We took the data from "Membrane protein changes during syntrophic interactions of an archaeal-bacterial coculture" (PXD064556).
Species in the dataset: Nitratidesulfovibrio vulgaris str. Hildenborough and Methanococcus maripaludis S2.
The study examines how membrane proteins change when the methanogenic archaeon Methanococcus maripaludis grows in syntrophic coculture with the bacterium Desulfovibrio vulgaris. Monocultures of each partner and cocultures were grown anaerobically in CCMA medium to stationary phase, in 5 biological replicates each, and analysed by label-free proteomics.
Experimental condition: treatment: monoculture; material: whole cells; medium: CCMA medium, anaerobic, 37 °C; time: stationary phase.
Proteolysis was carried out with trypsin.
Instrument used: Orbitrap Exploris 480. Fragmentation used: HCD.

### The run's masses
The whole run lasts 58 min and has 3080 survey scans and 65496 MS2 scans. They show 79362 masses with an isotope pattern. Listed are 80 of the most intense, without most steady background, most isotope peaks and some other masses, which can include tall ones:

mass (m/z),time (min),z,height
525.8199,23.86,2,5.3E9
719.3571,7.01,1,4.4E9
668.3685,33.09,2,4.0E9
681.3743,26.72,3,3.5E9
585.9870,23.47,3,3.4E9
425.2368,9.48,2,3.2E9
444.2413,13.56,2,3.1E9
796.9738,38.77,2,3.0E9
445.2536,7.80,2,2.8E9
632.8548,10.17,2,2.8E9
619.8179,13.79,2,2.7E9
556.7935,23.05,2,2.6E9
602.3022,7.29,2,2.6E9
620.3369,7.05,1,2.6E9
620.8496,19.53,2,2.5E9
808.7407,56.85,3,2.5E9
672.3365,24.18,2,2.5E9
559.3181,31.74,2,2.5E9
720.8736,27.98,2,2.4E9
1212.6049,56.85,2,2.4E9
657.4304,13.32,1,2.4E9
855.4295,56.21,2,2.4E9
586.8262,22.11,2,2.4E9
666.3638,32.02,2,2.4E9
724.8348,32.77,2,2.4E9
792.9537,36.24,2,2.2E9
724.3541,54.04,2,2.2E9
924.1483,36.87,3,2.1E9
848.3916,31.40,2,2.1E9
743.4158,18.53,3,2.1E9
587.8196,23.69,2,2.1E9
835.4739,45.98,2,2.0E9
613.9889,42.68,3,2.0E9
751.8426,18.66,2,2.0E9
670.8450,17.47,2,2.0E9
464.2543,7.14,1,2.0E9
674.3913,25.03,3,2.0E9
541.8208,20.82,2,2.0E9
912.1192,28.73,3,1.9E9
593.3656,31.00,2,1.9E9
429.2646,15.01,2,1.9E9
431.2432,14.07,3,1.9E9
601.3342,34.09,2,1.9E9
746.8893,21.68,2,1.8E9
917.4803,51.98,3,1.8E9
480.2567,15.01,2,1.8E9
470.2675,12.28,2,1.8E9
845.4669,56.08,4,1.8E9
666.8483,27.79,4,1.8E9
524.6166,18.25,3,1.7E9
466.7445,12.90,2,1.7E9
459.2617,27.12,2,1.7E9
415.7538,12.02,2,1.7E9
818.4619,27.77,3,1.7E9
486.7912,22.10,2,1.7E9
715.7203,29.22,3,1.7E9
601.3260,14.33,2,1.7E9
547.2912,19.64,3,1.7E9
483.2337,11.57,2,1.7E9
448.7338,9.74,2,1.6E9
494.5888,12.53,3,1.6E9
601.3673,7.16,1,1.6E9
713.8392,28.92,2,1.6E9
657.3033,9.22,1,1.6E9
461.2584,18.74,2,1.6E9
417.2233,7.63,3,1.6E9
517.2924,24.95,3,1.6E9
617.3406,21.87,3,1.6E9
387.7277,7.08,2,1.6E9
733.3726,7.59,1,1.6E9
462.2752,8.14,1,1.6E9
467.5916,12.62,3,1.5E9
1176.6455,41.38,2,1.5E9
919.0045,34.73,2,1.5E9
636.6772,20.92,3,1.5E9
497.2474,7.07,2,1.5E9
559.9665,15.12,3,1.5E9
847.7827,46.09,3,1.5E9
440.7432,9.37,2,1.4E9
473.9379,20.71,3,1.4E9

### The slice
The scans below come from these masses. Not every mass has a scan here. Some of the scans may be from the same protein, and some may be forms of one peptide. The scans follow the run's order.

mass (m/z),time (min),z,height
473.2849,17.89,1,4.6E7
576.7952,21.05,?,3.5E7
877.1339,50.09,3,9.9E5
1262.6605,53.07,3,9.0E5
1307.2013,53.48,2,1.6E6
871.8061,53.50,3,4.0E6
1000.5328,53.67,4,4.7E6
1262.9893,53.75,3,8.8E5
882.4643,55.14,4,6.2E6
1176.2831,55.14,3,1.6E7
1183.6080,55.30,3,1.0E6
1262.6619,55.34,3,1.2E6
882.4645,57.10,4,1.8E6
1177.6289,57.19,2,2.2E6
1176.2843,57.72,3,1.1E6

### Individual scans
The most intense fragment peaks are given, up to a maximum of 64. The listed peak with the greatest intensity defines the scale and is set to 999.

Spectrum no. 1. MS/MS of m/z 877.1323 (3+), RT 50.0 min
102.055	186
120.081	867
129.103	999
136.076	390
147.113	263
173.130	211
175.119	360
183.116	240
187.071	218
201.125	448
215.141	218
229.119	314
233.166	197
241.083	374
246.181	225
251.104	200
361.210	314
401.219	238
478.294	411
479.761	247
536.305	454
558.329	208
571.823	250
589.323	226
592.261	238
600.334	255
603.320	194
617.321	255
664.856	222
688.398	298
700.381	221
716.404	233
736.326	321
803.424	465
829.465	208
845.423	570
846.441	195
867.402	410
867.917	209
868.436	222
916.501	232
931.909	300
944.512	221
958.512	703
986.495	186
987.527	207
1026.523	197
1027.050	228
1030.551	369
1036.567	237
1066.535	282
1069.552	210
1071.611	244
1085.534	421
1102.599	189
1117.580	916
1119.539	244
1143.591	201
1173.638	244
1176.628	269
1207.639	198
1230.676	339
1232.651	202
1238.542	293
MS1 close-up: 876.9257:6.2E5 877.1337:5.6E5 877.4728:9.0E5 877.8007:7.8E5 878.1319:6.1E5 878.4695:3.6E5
Candidate: MKLM(ox)EPVILAGEALSNIDVDIDVK
Estimated confidence: moderate
Other candidates: M(ox)KLMEPVILAGEALSNIDVDIDVK - very low
From: Small ribosomal subunit protein uS9 (rps9, Q6LXM5)
Interpreted peaks, assuming the first: imm. E 102.055, y1-H2O 129.103, y1 147.113, y2 246.181, y3 361.210, b8++ 479.761, b9++ 536.305, b10++ 571.823, y5 589.323, b11++ 600.334, b12++ 664.856, y6 688.398, b13++ 700.381, y7 803.424, b7 845.423, y8 916.501, b8 958.512, y9 1030.551, b20-H2O++ 1069.552, b9 1071.611, y10 1117.580, y22-H2O++ 1176.628, y11 1230.676

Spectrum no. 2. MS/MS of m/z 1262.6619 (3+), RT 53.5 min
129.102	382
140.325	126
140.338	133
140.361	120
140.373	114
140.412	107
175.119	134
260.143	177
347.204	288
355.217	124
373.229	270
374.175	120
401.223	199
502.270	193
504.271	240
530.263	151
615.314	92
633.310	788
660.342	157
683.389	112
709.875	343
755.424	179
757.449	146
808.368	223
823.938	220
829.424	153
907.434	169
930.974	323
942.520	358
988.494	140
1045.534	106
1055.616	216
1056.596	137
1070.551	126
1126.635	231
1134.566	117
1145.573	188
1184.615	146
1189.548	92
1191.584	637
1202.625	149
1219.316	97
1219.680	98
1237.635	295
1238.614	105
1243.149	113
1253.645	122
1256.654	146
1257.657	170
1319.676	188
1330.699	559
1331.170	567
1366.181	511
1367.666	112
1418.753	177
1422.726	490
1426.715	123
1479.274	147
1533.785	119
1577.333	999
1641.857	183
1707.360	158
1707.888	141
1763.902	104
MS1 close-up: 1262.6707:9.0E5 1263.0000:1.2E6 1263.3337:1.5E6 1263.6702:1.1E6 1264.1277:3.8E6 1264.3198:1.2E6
Candidate: MKLMEPVILAGEALSNIDVDIDVKGGGIVSQMDATR
Estimated confidence: very high
From: Small ribosomal subunit protein uS9 (rps9, Q6LXM5)
Interpreted peaks: y1 175.119, b2 260.143, y3 347.204, b3-H2O 355.217, b3 373.229, int. LME 374.175, int. KLME 502.270, b4 504.271, y10-H2O++ 530.263, b5 633.310, y13++ 660.342, y14++ 709.875, y7 808.368, y16++ 823.938, b7 829.424, y8 907.434, y18++ 930.974, b8 942.520, y19++ 988.494, b9 1055.616, b20++ 1070.551, b10 1126.635, y11 1134.566, y22++ 1145.573, b22++ 1184.615, y12 1191.584, y24++ 1237.635, parent-H2O+++ 1256.654, y13 1319.676, y27++ 1366.181, y14 1418.753, y28++ 1422.726, y29++ 1479.274, y15 1533.785, y31++ 1577.333, y32++ 1641.857, y33++ 1707.360, y34++ 1763.902

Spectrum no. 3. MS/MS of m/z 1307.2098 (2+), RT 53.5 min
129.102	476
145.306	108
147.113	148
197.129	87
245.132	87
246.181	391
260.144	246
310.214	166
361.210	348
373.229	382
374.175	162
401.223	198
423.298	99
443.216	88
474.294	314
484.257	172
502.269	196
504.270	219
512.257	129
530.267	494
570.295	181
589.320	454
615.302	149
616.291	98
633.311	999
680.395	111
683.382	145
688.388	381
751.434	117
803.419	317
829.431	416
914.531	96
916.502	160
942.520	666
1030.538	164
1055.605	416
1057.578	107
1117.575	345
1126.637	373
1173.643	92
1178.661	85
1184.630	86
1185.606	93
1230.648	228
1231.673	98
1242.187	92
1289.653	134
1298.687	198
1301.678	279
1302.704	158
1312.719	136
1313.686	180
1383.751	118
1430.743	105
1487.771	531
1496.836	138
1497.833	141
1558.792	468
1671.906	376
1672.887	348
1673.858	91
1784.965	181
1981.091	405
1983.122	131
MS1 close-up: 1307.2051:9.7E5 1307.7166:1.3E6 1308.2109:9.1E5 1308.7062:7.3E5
Relative to scan 2, the neutral mass is about 1172.56 Da lighter. Recurring here: scan 2's b3, b4, b5, b7, b8, b9, b10 and b22++. Shifted by that mass: scan 2's y13 to 147.113 (y1 here).
Candidate: MKLMEPVILAGEALSNIDVDIDVK
Estimated confidence: very high
From: Small ribosomal subunit protein uS9 (rps9, Q6LXM5)
Interpreted peaks: y1-H2O 129.102, y1 147.113, int. PV 197.129, int. LM 245.132, y2 246.181, b2 260.144, int. PVI 310.214, y3 361.210, b3 373.229, int. LME 374.175, int. PVIL 423.298, int. IDVD 443.216, y4 474.294, int. KLME 502.269, b4 504.270, y5 589.320, b5-H2O 615.302, b5-NH3 616.291, b5 633.311, y6 688.388, y7 803.419, b7 829.431, y8 916.502, b8 942.520, y9 1030.538, b9 1055.605, y10 1117.575, b10 1126.637, b22++ 1184.630, y11 1230.648, parent-NH3++ 1298.687, y12 1301.678, b12 1312.719, b13 1383.751, y13 1430.743, y14 1487.771, b14 1496.836, b14 iso1 1497.833, y15 1558.792, y16 1671.906, y17 1784.965, y19 1981.091

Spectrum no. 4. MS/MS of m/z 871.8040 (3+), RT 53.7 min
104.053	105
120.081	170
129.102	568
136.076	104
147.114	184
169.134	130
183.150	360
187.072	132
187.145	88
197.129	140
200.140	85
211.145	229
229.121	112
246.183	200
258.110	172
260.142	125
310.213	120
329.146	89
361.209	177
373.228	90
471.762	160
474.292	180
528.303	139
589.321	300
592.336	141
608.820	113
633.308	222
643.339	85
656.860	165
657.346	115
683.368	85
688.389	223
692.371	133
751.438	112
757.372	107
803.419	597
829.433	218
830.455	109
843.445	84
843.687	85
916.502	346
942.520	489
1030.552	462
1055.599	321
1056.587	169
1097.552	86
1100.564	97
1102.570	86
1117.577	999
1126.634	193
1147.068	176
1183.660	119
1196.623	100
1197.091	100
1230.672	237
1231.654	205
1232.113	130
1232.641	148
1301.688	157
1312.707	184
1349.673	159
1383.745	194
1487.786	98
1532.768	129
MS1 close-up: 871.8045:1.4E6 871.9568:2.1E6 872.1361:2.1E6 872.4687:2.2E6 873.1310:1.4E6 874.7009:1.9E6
Same neutral mass as scan 3, at another charge and at about the same time. Shared peaks include scan 3's y5, y6, y7, y8, y9, y10, y11 and y12.
Candidate: MKLMEPVILAGEALSNIDVDIDVK
Estimated confidence: very high
From: Small ribosomal subunit protein uS9 (rps9, Q6LXM5)
Interpreted peaks: imm. M 104.053, y1-H2O 129.102, y1 147.114, int. PV-CO 169.134, int. GE 187.072, int. PV 197.129, int. ID 229.121, y2 246.183, int. AGE 258.110, b2 260.142, int. PVI 310.213, int. AGEA 329.146, y3 361.209, b3 373.228, b8++ 471.762, y4 474.292, b9++ 528.303, y5 589.321, b11++ 592.336, b5 633.308, b12++ 656.860, b13-H2O++ 683.368, y6 688.389, b13++ 692.371, y7 803.419, b7 829.433, y8 916.502, b8 942.520, y9 1030.552, b9 1055.599, y10-NH3 1100.564, y10 1117.577, b10 1126.634, b11 1183.660, y11 1230.672, y12 1301.688, b12 1312.707, b13 1383.745

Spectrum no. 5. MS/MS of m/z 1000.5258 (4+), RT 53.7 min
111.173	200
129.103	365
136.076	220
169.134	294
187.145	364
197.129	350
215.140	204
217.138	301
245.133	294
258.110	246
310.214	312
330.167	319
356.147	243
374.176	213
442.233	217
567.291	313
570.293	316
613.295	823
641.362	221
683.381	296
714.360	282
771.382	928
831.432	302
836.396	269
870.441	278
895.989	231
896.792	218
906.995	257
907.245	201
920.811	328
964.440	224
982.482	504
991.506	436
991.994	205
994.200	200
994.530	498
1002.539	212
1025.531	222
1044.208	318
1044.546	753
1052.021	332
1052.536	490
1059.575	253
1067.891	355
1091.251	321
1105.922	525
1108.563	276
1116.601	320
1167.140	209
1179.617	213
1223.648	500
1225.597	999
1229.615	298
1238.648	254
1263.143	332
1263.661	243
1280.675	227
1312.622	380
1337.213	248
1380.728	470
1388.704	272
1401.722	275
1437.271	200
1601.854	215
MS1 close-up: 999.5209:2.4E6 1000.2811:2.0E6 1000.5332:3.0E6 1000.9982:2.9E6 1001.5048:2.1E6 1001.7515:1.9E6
Candidate: LMEPVILAGEALSNIDVDIDVKGGGIVSQMDATRTALGK via the M+2 peak
Estimated confidence: high
Other candidates: LMEPVILAGEALSN(deam)IDVDIDVKGGGIVSQMDATRTALGK via the M+1 peak - very low
From: Small ribosomal subunit protein uS9 (rps9, Q6LXM5)
Interpreted peaks, assuming the first: y1-H2O 129.103, a2 217.138, b2 245.133, int. AGE 258.110, int. PVI 310.214, b3 374.176, int. NIDV 442.233, b5 570.293, b6 683.381, y17++ 831.432, y27+++ 920.811, y20++ 1002.539, y31+++ 1044.208, y31+++ iso1 1044.546, y32+++ 1067.891, y22++ 1116.601, y24++ 1223.648, y26++ 1337.213, y27++ 1380.728, y28++ 1437.271

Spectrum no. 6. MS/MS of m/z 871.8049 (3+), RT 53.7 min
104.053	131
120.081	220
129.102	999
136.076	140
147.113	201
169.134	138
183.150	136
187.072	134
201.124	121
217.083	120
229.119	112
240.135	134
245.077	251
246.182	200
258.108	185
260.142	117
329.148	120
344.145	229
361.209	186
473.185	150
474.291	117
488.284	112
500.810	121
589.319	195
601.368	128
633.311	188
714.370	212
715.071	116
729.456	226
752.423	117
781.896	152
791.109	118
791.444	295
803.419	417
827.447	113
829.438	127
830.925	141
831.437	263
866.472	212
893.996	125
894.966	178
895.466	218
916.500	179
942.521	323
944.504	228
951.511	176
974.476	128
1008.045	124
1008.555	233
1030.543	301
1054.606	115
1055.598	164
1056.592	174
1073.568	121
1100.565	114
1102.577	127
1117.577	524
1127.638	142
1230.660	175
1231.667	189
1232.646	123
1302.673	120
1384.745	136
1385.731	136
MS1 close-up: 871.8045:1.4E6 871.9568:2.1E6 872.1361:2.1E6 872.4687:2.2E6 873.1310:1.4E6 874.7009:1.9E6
Same precursor as scan 4 and at about the same time. Shared peaks include that scan's y3, y4, y5, y7, y8, y9, y10 and y11.
Candidate: MKLMEPVILAGEALSNIDVDIDVK
Estimated confidence: very high
From: Small ribosomal subunit protein uS9 (rps9, Q6LXM5)
Interpreted peaks: imm. M 104.053, y1-H2O 129.102, y1 147.113, y2 246.182, int. AGE 258.108, b2 260.142, int. AGEA 329.148, int. DID 344.145, y3 361.209, y4 474.291, y5 589.319, b5 633.311, y7 803.419, y16-H2O++ 827.447, b7 829.438, y8 916.500, b8 942.521, y9 1030.543, b9 1055.598, y10-NH3 1100.565, y10 1117.577, y11 1230.660, y11 iso1 1231.667

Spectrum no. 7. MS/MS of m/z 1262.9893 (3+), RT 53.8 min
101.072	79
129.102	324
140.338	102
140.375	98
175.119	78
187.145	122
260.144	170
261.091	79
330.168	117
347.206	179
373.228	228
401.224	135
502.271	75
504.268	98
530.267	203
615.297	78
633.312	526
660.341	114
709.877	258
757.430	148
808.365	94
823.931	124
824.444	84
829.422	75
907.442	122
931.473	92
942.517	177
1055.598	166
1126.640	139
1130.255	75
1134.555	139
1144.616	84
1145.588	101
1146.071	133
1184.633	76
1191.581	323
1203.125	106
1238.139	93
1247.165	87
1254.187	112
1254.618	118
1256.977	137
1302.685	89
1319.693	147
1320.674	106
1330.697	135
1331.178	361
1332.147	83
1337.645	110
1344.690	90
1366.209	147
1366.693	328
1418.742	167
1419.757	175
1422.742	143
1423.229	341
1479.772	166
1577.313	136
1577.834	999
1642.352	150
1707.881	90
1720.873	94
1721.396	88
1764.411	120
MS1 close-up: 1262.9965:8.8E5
Relative to scan 2, this peptide measures about 0.98 Da heavier. The peaks in common include that scan's y8, y11, y12, y13, y13++, y14, y14++ and y16++. Shifted by that mass, divided by the ion's charge: scan 2's y22++ to 1146.071, y24++ to 1238.139, y27++ to 1366.693, y28++ to 1423.229, y29++ to 1479.772.
Candidate: MKLMEPVILAGEALSN(deam)IDVDIDVKGGGIVSQMDATR
Estimated confidence: low
From: Small ribosomal subunit protein uS9 (rps9, Q6LXM5), if the peptide is right
Interpreted peaks: imm. Q 101.072, y1 175.119, b2 260.144, int. ME 261.091, y3 347.206, b3 373.228, int. KLME 502.271, b4 504.268, y10-H2O++ 530.267, b5-H2O 615.297, b5 633.312, y13++ 660.341, y14++ 709.877, y7 808.365, y16++ 823.931, b7 829.422, y8 907.442, b8 942.517, b9 1055.598, b10 1126.640, y11 1134.555, y22++ 1146.071, y12 1191.581, y24++ 1238.139, parent-H2O+++ 1256.977, y13 1319.693, y26++ 1331.178, y27++ 1366.693, y14 1418.742, y14 iso1 1419.757, y28++ 1423.229, y29++ 1479.772, y31++ 1577.834, y32++ 1642.352, y33++ 1707.881, b33++ 1720.873, y34++ 1764.411

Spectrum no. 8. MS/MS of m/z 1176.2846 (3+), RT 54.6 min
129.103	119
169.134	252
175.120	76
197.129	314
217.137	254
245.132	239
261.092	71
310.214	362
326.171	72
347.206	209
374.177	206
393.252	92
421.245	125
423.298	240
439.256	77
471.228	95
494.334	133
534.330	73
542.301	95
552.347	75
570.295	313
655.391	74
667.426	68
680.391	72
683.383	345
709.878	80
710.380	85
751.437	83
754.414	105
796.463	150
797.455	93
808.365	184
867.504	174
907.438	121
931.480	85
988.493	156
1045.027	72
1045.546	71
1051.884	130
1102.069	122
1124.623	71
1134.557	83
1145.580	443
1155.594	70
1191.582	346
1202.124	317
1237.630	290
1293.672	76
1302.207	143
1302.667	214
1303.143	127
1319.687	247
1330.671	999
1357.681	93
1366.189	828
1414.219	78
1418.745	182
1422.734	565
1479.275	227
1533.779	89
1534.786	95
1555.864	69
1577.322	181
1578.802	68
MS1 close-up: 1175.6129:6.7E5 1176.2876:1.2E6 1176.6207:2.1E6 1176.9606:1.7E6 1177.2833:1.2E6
Relative to scan 2, the neutral mass is about 259.13 Da lighter. The peaks in common include scan 2's y15, y19++, y22++, y24++, y27++, y28++, y29++ and y31++. Shifted by that mass: scan 2's b4 to 245.132 (b2 here), b5 to 374.177 (b3 here), b7 to 570.295 (b5 here), b8 to 683.383 (b6 here), b10 to 867.504 (b8 here).
Candidate: LMEPVILAGEALSNIDVDIDVKGGGIVSQMDATR
Estimated confidence: very high
From: Small ribosomal subunit protein uS9 (rps9, Q6LXM5)
Interpreted peaks: int. PV-CO 169.134, y1 175.120, int. PV 197.129, a2 217.137, b2 245.132, int. ME 261.092, int. PVI 310.214, int. EPV 326.171, y3 347.206, b3 374.177, int. PVIL 423.298, int. EPVI 439.256, b4 471.228, int. PVILA 494.334, a5 542.301, b5 570.295, a6 655.391, b6 683.383, y14++ 709.878, y14++ iso1 710.380, b7 796.463, y7 808.365, b8 867.504, y8 907.438, y19++ 988.493, y20++ 1045.027, y21++ 1102.069, b11 1124.623, y11 1134.557, y22++ 1145.580, y12 1191.582, y23++ 1202.124, y24++ 1237.630, b26-NH3++ 1302.207, y13-NH3 1302.667, y13 1319.687, y26++ 1330.671, y27-NH3++ 1357.681, y27++ 1366.189, y28-NH3++ 1414.219, y14 1418.745, y28++ 1422.734, y29++ 1479.275, y15 1533.779, y15 iso1 1534.786, y31++ 1577.322

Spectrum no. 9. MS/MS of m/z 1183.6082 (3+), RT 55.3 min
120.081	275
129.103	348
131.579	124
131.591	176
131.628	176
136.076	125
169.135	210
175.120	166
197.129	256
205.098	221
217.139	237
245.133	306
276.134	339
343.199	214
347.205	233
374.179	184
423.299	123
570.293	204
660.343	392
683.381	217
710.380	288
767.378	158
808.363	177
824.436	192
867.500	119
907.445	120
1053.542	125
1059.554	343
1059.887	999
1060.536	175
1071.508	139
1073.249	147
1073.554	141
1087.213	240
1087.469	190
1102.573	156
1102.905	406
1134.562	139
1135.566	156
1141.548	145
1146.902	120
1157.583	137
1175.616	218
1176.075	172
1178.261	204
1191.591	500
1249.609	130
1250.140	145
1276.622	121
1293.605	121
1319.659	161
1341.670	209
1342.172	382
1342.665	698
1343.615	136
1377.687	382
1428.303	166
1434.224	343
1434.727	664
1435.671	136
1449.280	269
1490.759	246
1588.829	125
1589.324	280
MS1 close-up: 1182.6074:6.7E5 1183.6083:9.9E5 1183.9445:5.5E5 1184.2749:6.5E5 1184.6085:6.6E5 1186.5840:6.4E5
Candidate: LMEPVILAGEALSNIDVDIDVKGGGIVSQMDATR plus a sodium ion in place of a proton (+21.982 Da), site not determined
Estimated confidence: low
From: Small ribosomal subunit protein uS9 (rps9, Q6LXM5), if the peptide is right
Interpreted peaks: y1 175.120, a2 217.139, b2 245.133, int. DVK 343.199, y3 347.205, b3 374.179, int. PVIL 423.299, b5 570.293, y13++ 660.343, b6 683.381, y15++ 767.378, y7 808.363, b8 867.500, y8 907.445, y11 1134.562, y11 iso1 1135.566, y12 1191.591, y13 1319.659, y26++ 1341.670, y26++ iso1 1342.172, y26++ iso2 1342.665

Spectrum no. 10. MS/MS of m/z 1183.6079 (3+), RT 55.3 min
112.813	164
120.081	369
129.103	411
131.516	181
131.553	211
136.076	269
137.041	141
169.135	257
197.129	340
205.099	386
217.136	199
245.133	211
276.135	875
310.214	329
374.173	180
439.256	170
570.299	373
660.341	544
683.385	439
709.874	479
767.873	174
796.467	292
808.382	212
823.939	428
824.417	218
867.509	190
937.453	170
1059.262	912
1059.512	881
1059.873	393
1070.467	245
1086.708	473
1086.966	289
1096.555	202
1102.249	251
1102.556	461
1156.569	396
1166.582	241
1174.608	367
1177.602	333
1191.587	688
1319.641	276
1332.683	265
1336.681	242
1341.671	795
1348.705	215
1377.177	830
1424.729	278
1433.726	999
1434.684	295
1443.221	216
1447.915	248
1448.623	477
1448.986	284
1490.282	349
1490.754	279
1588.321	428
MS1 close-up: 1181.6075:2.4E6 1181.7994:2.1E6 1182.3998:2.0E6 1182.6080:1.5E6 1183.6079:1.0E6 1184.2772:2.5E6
Candidate: LMEPVILAGEALSNIDVDIDVKGGGIVSQMDATR plus a sodium ion in place of a proton (+21.982 Da), site not determined
Estimated confidence: low
From: Small ribosomal subunit protein uS9 (rps9, Q6LXM5), if the peptide is right
Interpreted peaks: int. PV-CO 169.135, int. PV 197.129, a2 217.136, b2 245.133, int. PVI 310.214, b3 374.173, int. EPVI 439.256, b5 570.299, y13++ 660.341, b6 683.385, y14++ 709.874, b7 796.467, y7 808.382, y16++ 823.939, b8 867.509, y10-H2O 1059.512, y22++ 1156.569, parent-H2O+++ 1177.602, y12 1191.587, y26-H2O++ 1332.683, y26++ 1341.671, y27++ 1377.177, y28-H2O++ 1424.729, y28++ 1433.726, y29++ 1490.282, y31++ 1588.321

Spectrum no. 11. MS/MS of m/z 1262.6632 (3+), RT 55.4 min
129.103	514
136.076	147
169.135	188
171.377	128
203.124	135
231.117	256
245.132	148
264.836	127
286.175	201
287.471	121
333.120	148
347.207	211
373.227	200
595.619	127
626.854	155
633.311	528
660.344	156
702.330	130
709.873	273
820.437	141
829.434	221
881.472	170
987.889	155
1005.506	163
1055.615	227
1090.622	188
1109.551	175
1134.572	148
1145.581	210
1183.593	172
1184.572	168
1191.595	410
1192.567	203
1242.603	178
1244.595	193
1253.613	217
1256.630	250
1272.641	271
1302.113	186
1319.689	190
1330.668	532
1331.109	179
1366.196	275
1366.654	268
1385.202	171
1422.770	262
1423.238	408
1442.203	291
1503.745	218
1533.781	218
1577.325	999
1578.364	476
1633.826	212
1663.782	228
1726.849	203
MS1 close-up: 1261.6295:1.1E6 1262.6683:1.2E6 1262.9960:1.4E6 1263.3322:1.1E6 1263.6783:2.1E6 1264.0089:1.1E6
Same precursor as scan 2, but 2 min later. Recurring here: that scan's y12, y13, y13++, y14++, y15, y22++, y27++ and y31++.
Candidate: MKLMEPVILAGEALSNIDVDIDVKGGGIVSQMDATR
Estimated confidence: high
From: Small ribosomal subunit protein uS9 (rps9, Q6LXM5)
Interpreted peaks: y3 347.207, b3 373.227, b5 633.311, y13++ 660.344, y14++ 709.873, b7 829.434, b9 1055.615, y11 1134.572, y22++ 1145.581, y12 1191.595, parent-H2O+++ 1256.630, y13 1319.689, y26++ 1330.668, y27++ 1366.196, y15 1533.781, y31++ 1577.325

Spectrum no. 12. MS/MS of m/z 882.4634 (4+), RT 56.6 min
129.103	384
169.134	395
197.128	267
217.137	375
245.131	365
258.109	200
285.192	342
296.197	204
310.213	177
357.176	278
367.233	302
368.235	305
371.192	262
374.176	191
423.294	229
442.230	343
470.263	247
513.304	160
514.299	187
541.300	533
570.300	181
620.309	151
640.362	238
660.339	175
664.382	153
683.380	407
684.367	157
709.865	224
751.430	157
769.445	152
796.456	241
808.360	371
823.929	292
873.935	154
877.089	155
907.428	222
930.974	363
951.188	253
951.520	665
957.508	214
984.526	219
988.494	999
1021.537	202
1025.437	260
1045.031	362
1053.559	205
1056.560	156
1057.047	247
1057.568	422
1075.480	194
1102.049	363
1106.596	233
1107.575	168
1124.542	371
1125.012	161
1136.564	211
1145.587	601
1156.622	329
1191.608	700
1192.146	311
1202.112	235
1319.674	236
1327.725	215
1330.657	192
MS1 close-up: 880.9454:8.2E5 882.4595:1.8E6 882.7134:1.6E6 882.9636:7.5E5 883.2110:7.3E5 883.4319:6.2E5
The same neutral mass as scan 8, at another charge, but 2 min later. Shared peaks include that scan's y13, y14++, y19++, y20++, y21++, y22++, y23++ and y26++.
Candidate: LMEPVILAGEALSNIDVDIDVKGGGIVSQMDATR
Estimated confidence: very high
From: Small ribosomal subunit protein uS9 (rps9, Q6LXM5)
Interpreted peaks: a2 217.137, b2 245.131, int. AGE 258.109, int. VKG 285.192, int. PVI 310.213, int. LAGE 371.192, b3 374.176, int. PVIL 423.294, int. NIDV 442.230, b5 570.300, y13++ 660.339, b6 683.380, y14++ 709.865, b7 796.456, y7 808.360, y16++ 823.929, y8 907.428, y18++ 930.974, y19++ 988.494, y20++ 1045.031, b10 1053.559, y21++ 1102.049, b11-H2O 1106.596, y22-H2O++ 1136.564, y22++ 1145.587, y23++ 1202.112, y13 1319.674, y26++ 1330.657

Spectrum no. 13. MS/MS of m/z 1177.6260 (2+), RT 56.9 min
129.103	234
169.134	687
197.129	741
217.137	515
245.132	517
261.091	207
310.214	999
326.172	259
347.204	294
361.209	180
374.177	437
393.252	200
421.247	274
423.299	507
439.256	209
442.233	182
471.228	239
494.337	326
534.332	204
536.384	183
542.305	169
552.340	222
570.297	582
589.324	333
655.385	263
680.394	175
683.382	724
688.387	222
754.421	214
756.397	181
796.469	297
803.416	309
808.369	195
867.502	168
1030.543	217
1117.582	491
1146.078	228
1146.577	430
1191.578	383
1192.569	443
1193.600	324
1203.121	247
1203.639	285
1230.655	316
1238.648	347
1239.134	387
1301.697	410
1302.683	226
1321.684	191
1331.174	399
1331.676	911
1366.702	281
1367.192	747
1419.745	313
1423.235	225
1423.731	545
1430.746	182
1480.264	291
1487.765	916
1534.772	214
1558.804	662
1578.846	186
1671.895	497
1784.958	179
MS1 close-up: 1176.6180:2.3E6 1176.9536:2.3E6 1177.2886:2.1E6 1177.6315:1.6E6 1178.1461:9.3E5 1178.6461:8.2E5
Compared with scan 4, the neutral mass is about 259.15 Da lighter. Recurring here: scan 4's y3, y5, y6, y7, y9, y10, y11 and y12. Moved by the same mass: scan 4's b8 to 683.382 (b6 here).
Candidate: LMEPVILAGEALSNIDVDIDVK
Estimated confidence: high
From: Small ribosomal subunit protein uS9 (rps9, Q6LXM5)
Interpreted peaks: y1-H2O 129.103, a2 217.137, b2 245.132, int. PVI 310.214, int. EPV 326.172, y3 361.209, b3 374.177, int. PVIL 423.299, int. EPVI 439.256, int. NIDV 442.233, b4 471.228, int. PVILA 494.337, a5 542.305, b5 570.297, y5 589.324, a6 655.385, b6 683.382, y6 688.387, b7 796.469, y7 803.416, b8 867.502, y9 1030.543, y10 1117.582, y11 1230.655, y12 1301.697, y13 1430.746, y14 1487.765, y15 1558.804, y16 1671.895, y17 1784.958

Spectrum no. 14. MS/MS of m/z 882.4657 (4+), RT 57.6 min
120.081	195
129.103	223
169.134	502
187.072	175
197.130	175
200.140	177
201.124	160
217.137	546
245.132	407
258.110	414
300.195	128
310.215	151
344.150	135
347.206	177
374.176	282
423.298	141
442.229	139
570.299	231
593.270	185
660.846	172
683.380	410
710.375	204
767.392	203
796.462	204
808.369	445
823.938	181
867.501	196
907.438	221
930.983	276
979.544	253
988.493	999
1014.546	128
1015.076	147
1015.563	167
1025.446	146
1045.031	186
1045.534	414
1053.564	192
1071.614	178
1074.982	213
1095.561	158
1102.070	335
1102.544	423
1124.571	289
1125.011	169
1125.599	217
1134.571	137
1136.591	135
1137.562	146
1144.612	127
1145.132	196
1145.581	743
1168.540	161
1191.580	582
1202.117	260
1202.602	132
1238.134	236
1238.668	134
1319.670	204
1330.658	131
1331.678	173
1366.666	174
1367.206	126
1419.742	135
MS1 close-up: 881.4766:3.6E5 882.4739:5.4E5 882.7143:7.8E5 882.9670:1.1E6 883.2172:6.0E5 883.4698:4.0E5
The same neutral mass as scan 8, at another charge, but 3 min later. Shared peaks include that scan's y12, y13, y19++, y20++, y21++, y22++, y23++ and y26++.
Candidate: LMEPVILAGEALSNIDVDIDVKGGGIVSQMDATR
Estimated confidence: very high
From: Small ribosomal subunit protein uS9 (rps9, Q6LXM5)
Interpreted peaks: int. PV-CO 169.134, int. GE 187.072, int. PV 197.130, int. LS 201.124, a2 217.137, b2 245.132, int. AGE 258.110, int. IVS 300.195, int. PVI 310.215, y3 347.206, b3 374.176, int. PVIL 423.298, int. NIDV 442.229, b5 570.299, y5 593.270, b6 683.380, y15++ 767.392, b7 796.462, y7 808.369, y16++ 823.938, b8 867.501, y8 907.438, y18++ 930.983, y19++ 988.493, y20++ 1045.031, y20++ iso1 1045.534, b10 1053.564, y21++ 1102.070, y11 1134.571, y22++ 1145.581, y12 1191.580, y23++ 1202.117, y13 1319.670, y26++ 1330.658

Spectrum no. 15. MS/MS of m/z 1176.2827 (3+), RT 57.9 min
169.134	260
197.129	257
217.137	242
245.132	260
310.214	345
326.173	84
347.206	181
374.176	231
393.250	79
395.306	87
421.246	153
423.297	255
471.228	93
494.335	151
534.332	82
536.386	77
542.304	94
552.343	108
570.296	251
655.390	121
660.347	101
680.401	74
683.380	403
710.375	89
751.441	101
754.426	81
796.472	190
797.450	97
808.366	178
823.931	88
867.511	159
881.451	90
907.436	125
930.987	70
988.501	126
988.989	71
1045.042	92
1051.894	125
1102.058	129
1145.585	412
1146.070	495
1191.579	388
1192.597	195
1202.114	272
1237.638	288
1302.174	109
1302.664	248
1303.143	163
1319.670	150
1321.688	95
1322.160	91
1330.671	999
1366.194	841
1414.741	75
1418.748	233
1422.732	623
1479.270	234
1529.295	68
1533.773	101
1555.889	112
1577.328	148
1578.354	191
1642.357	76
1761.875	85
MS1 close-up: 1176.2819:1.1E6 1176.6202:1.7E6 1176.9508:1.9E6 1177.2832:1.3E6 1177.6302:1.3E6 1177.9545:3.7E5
Same neutral mass as scan 12, in a different charge state. Shared peaks include scan 12's y16++, y18++, y19++, y20++, y21++, y22++, y23++ and y26++.
Candidate: LMEPVILAGEALSNIDVDIDVKGGGIVSQMDATR
Estimated confidence: very high
From: Small ribosomal subunit protein uS9 (rps9, Q6LXM5)
Interpreted peaks: int. PV-CO 169.134, int. PV 197.129, a2 217.137, b2 245.132, int. PVI 310.214, int. EPV 326.173, y3 347.206, b3 374.176, int. PVIL 423.297, b4 471.228, int. PVILA 494.335, a5 542.304, b5 570.296, a6 655.390, y13++ 660.347, b6 683.380, b7 796.472, y7 808.366, y16++ 823.931, b8 867.511, y17++ 881.451, y8 907.436, y18++ 930.987, y19++ 988.501, y20++ 1045.042, y31+++ 1051.894, y21++ 1102.058, y22++ 1145.585, y12 1191.579, y23++ 1202.114, y24++ 1237.638, y25++ 1302.174, y13-NH3 1302.664, y13 1319.670, y26-H2O++ 1321.688, y26-NH3++ 1322.160, y26++ 1330.671, y27++ 1366.194, y14 1418.748, y28++ 1422.732, y29++ 1479.270, y15 1533.773, y31++ 1577.328, y17 1761.875

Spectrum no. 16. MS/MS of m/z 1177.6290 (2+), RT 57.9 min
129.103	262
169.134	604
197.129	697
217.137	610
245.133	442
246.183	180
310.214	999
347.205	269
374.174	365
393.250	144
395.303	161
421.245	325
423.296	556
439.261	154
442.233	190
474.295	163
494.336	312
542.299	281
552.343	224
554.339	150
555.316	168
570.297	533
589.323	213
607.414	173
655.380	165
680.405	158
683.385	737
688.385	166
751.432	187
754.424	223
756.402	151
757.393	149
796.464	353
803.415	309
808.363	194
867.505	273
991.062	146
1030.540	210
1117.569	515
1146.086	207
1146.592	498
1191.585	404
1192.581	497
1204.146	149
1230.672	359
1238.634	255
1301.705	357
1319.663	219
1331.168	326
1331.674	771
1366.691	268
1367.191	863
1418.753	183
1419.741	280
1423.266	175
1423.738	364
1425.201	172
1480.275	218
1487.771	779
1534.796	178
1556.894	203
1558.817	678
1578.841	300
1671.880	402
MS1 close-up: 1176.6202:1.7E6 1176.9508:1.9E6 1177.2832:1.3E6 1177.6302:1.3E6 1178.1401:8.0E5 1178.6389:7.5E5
Same precursor as scan 13. Recurring here: scan 13's y7, y9, y10, y11, y12, y14, y15 and y16.
Candidate: LMEPVILAGEALSNIDVDIDVK
Estimated confidence: very high
From: Small ribosomal subunit protein uS9 (rps9, Q6LXM5)
Interpreted peaks: y1-H2O 129.103, a2 217.137, b2 245.133, y2 246.183, int. PVI 310.214, b3 374.174, int. PVIL 423.296, int. NIDV 442.233, y4 474.295, int. PVILA 494.336, b5 570.297, y5 589.323, b6 683.385, y6 688.385, b7 796.464, y7 803.415, b8 867.505, y19++ 991.062, y9 1030.540, y10 1117.569, y11 1230.672, y12 1301.705, y14 1487.771, b15-NH3 1534.796, y15 1558.817, y16 1671.880

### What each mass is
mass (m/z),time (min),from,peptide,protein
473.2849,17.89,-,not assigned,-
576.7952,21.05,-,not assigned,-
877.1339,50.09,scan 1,MKLM(ox)EPVILAGEALSNIDVDIDVK (site uncertain),rps9
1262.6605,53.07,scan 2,MKLMEPVILAGEALSNIDVDIDVKGGGIVSQMDATR,rps9
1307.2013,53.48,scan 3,MKLMEPVILAGEALSNIDVDIDVK,rps9
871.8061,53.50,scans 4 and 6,MKLMEPVILAGEALSNIDVDIDVK,rps9
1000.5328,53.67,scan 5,LMEPVILAGEALSNIDVDIDVKGGGIVSQMDATRTALGK via the M+2 peak,rps9
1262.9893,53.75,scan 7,MKLMEPVILAGEALSN(deam)IDVDIDVKGGGIVSQMDATR (uncertain),"rps9, if the peptide is right"
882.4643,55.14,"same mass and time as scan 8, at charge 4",LMEPVILAGEALSNIDVDIDVKGGGIVSQMDATR,rps9
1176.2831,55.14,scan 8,LMEPVILAGEALSNIDVDIDVKGGGIVSQMDATR,rps9
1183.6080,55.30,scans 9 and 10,LMEPVILAGEALSNIDVDIDVKGGGIVSQMDATR with a sodium ion in place of a proton (+21.982 Da) (unlocalised) (only a guess),"rps9, if the peptide is right"
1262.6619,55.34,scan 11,MKLMEPVILAGEALSNIDVDIDVKGGGIVSQMDATR,rps9
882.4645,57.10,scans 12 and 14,LMEPVILAGEALSNIDVDIDVKGGGIVSQMDATR,rps9
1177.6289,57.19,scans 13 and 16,LMEPVILAGEALSNIDVDIDVK,rps9
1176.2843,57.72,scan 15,LMEPVILAGEALSNIDVDIDVKGGGIVSQMDATR,rps9

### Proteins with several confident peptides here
- Scans 1, 2, 3, 4, 5, 6, 8, 11, 12, 13, 14, 15 and 16: 5 peptides of Small ribosomal subunit protein uS9 (rps9, Q6LXM5). These scans cover residues 43-83 of its 134 residues. Scans 7, 9 and 10 may belong here too.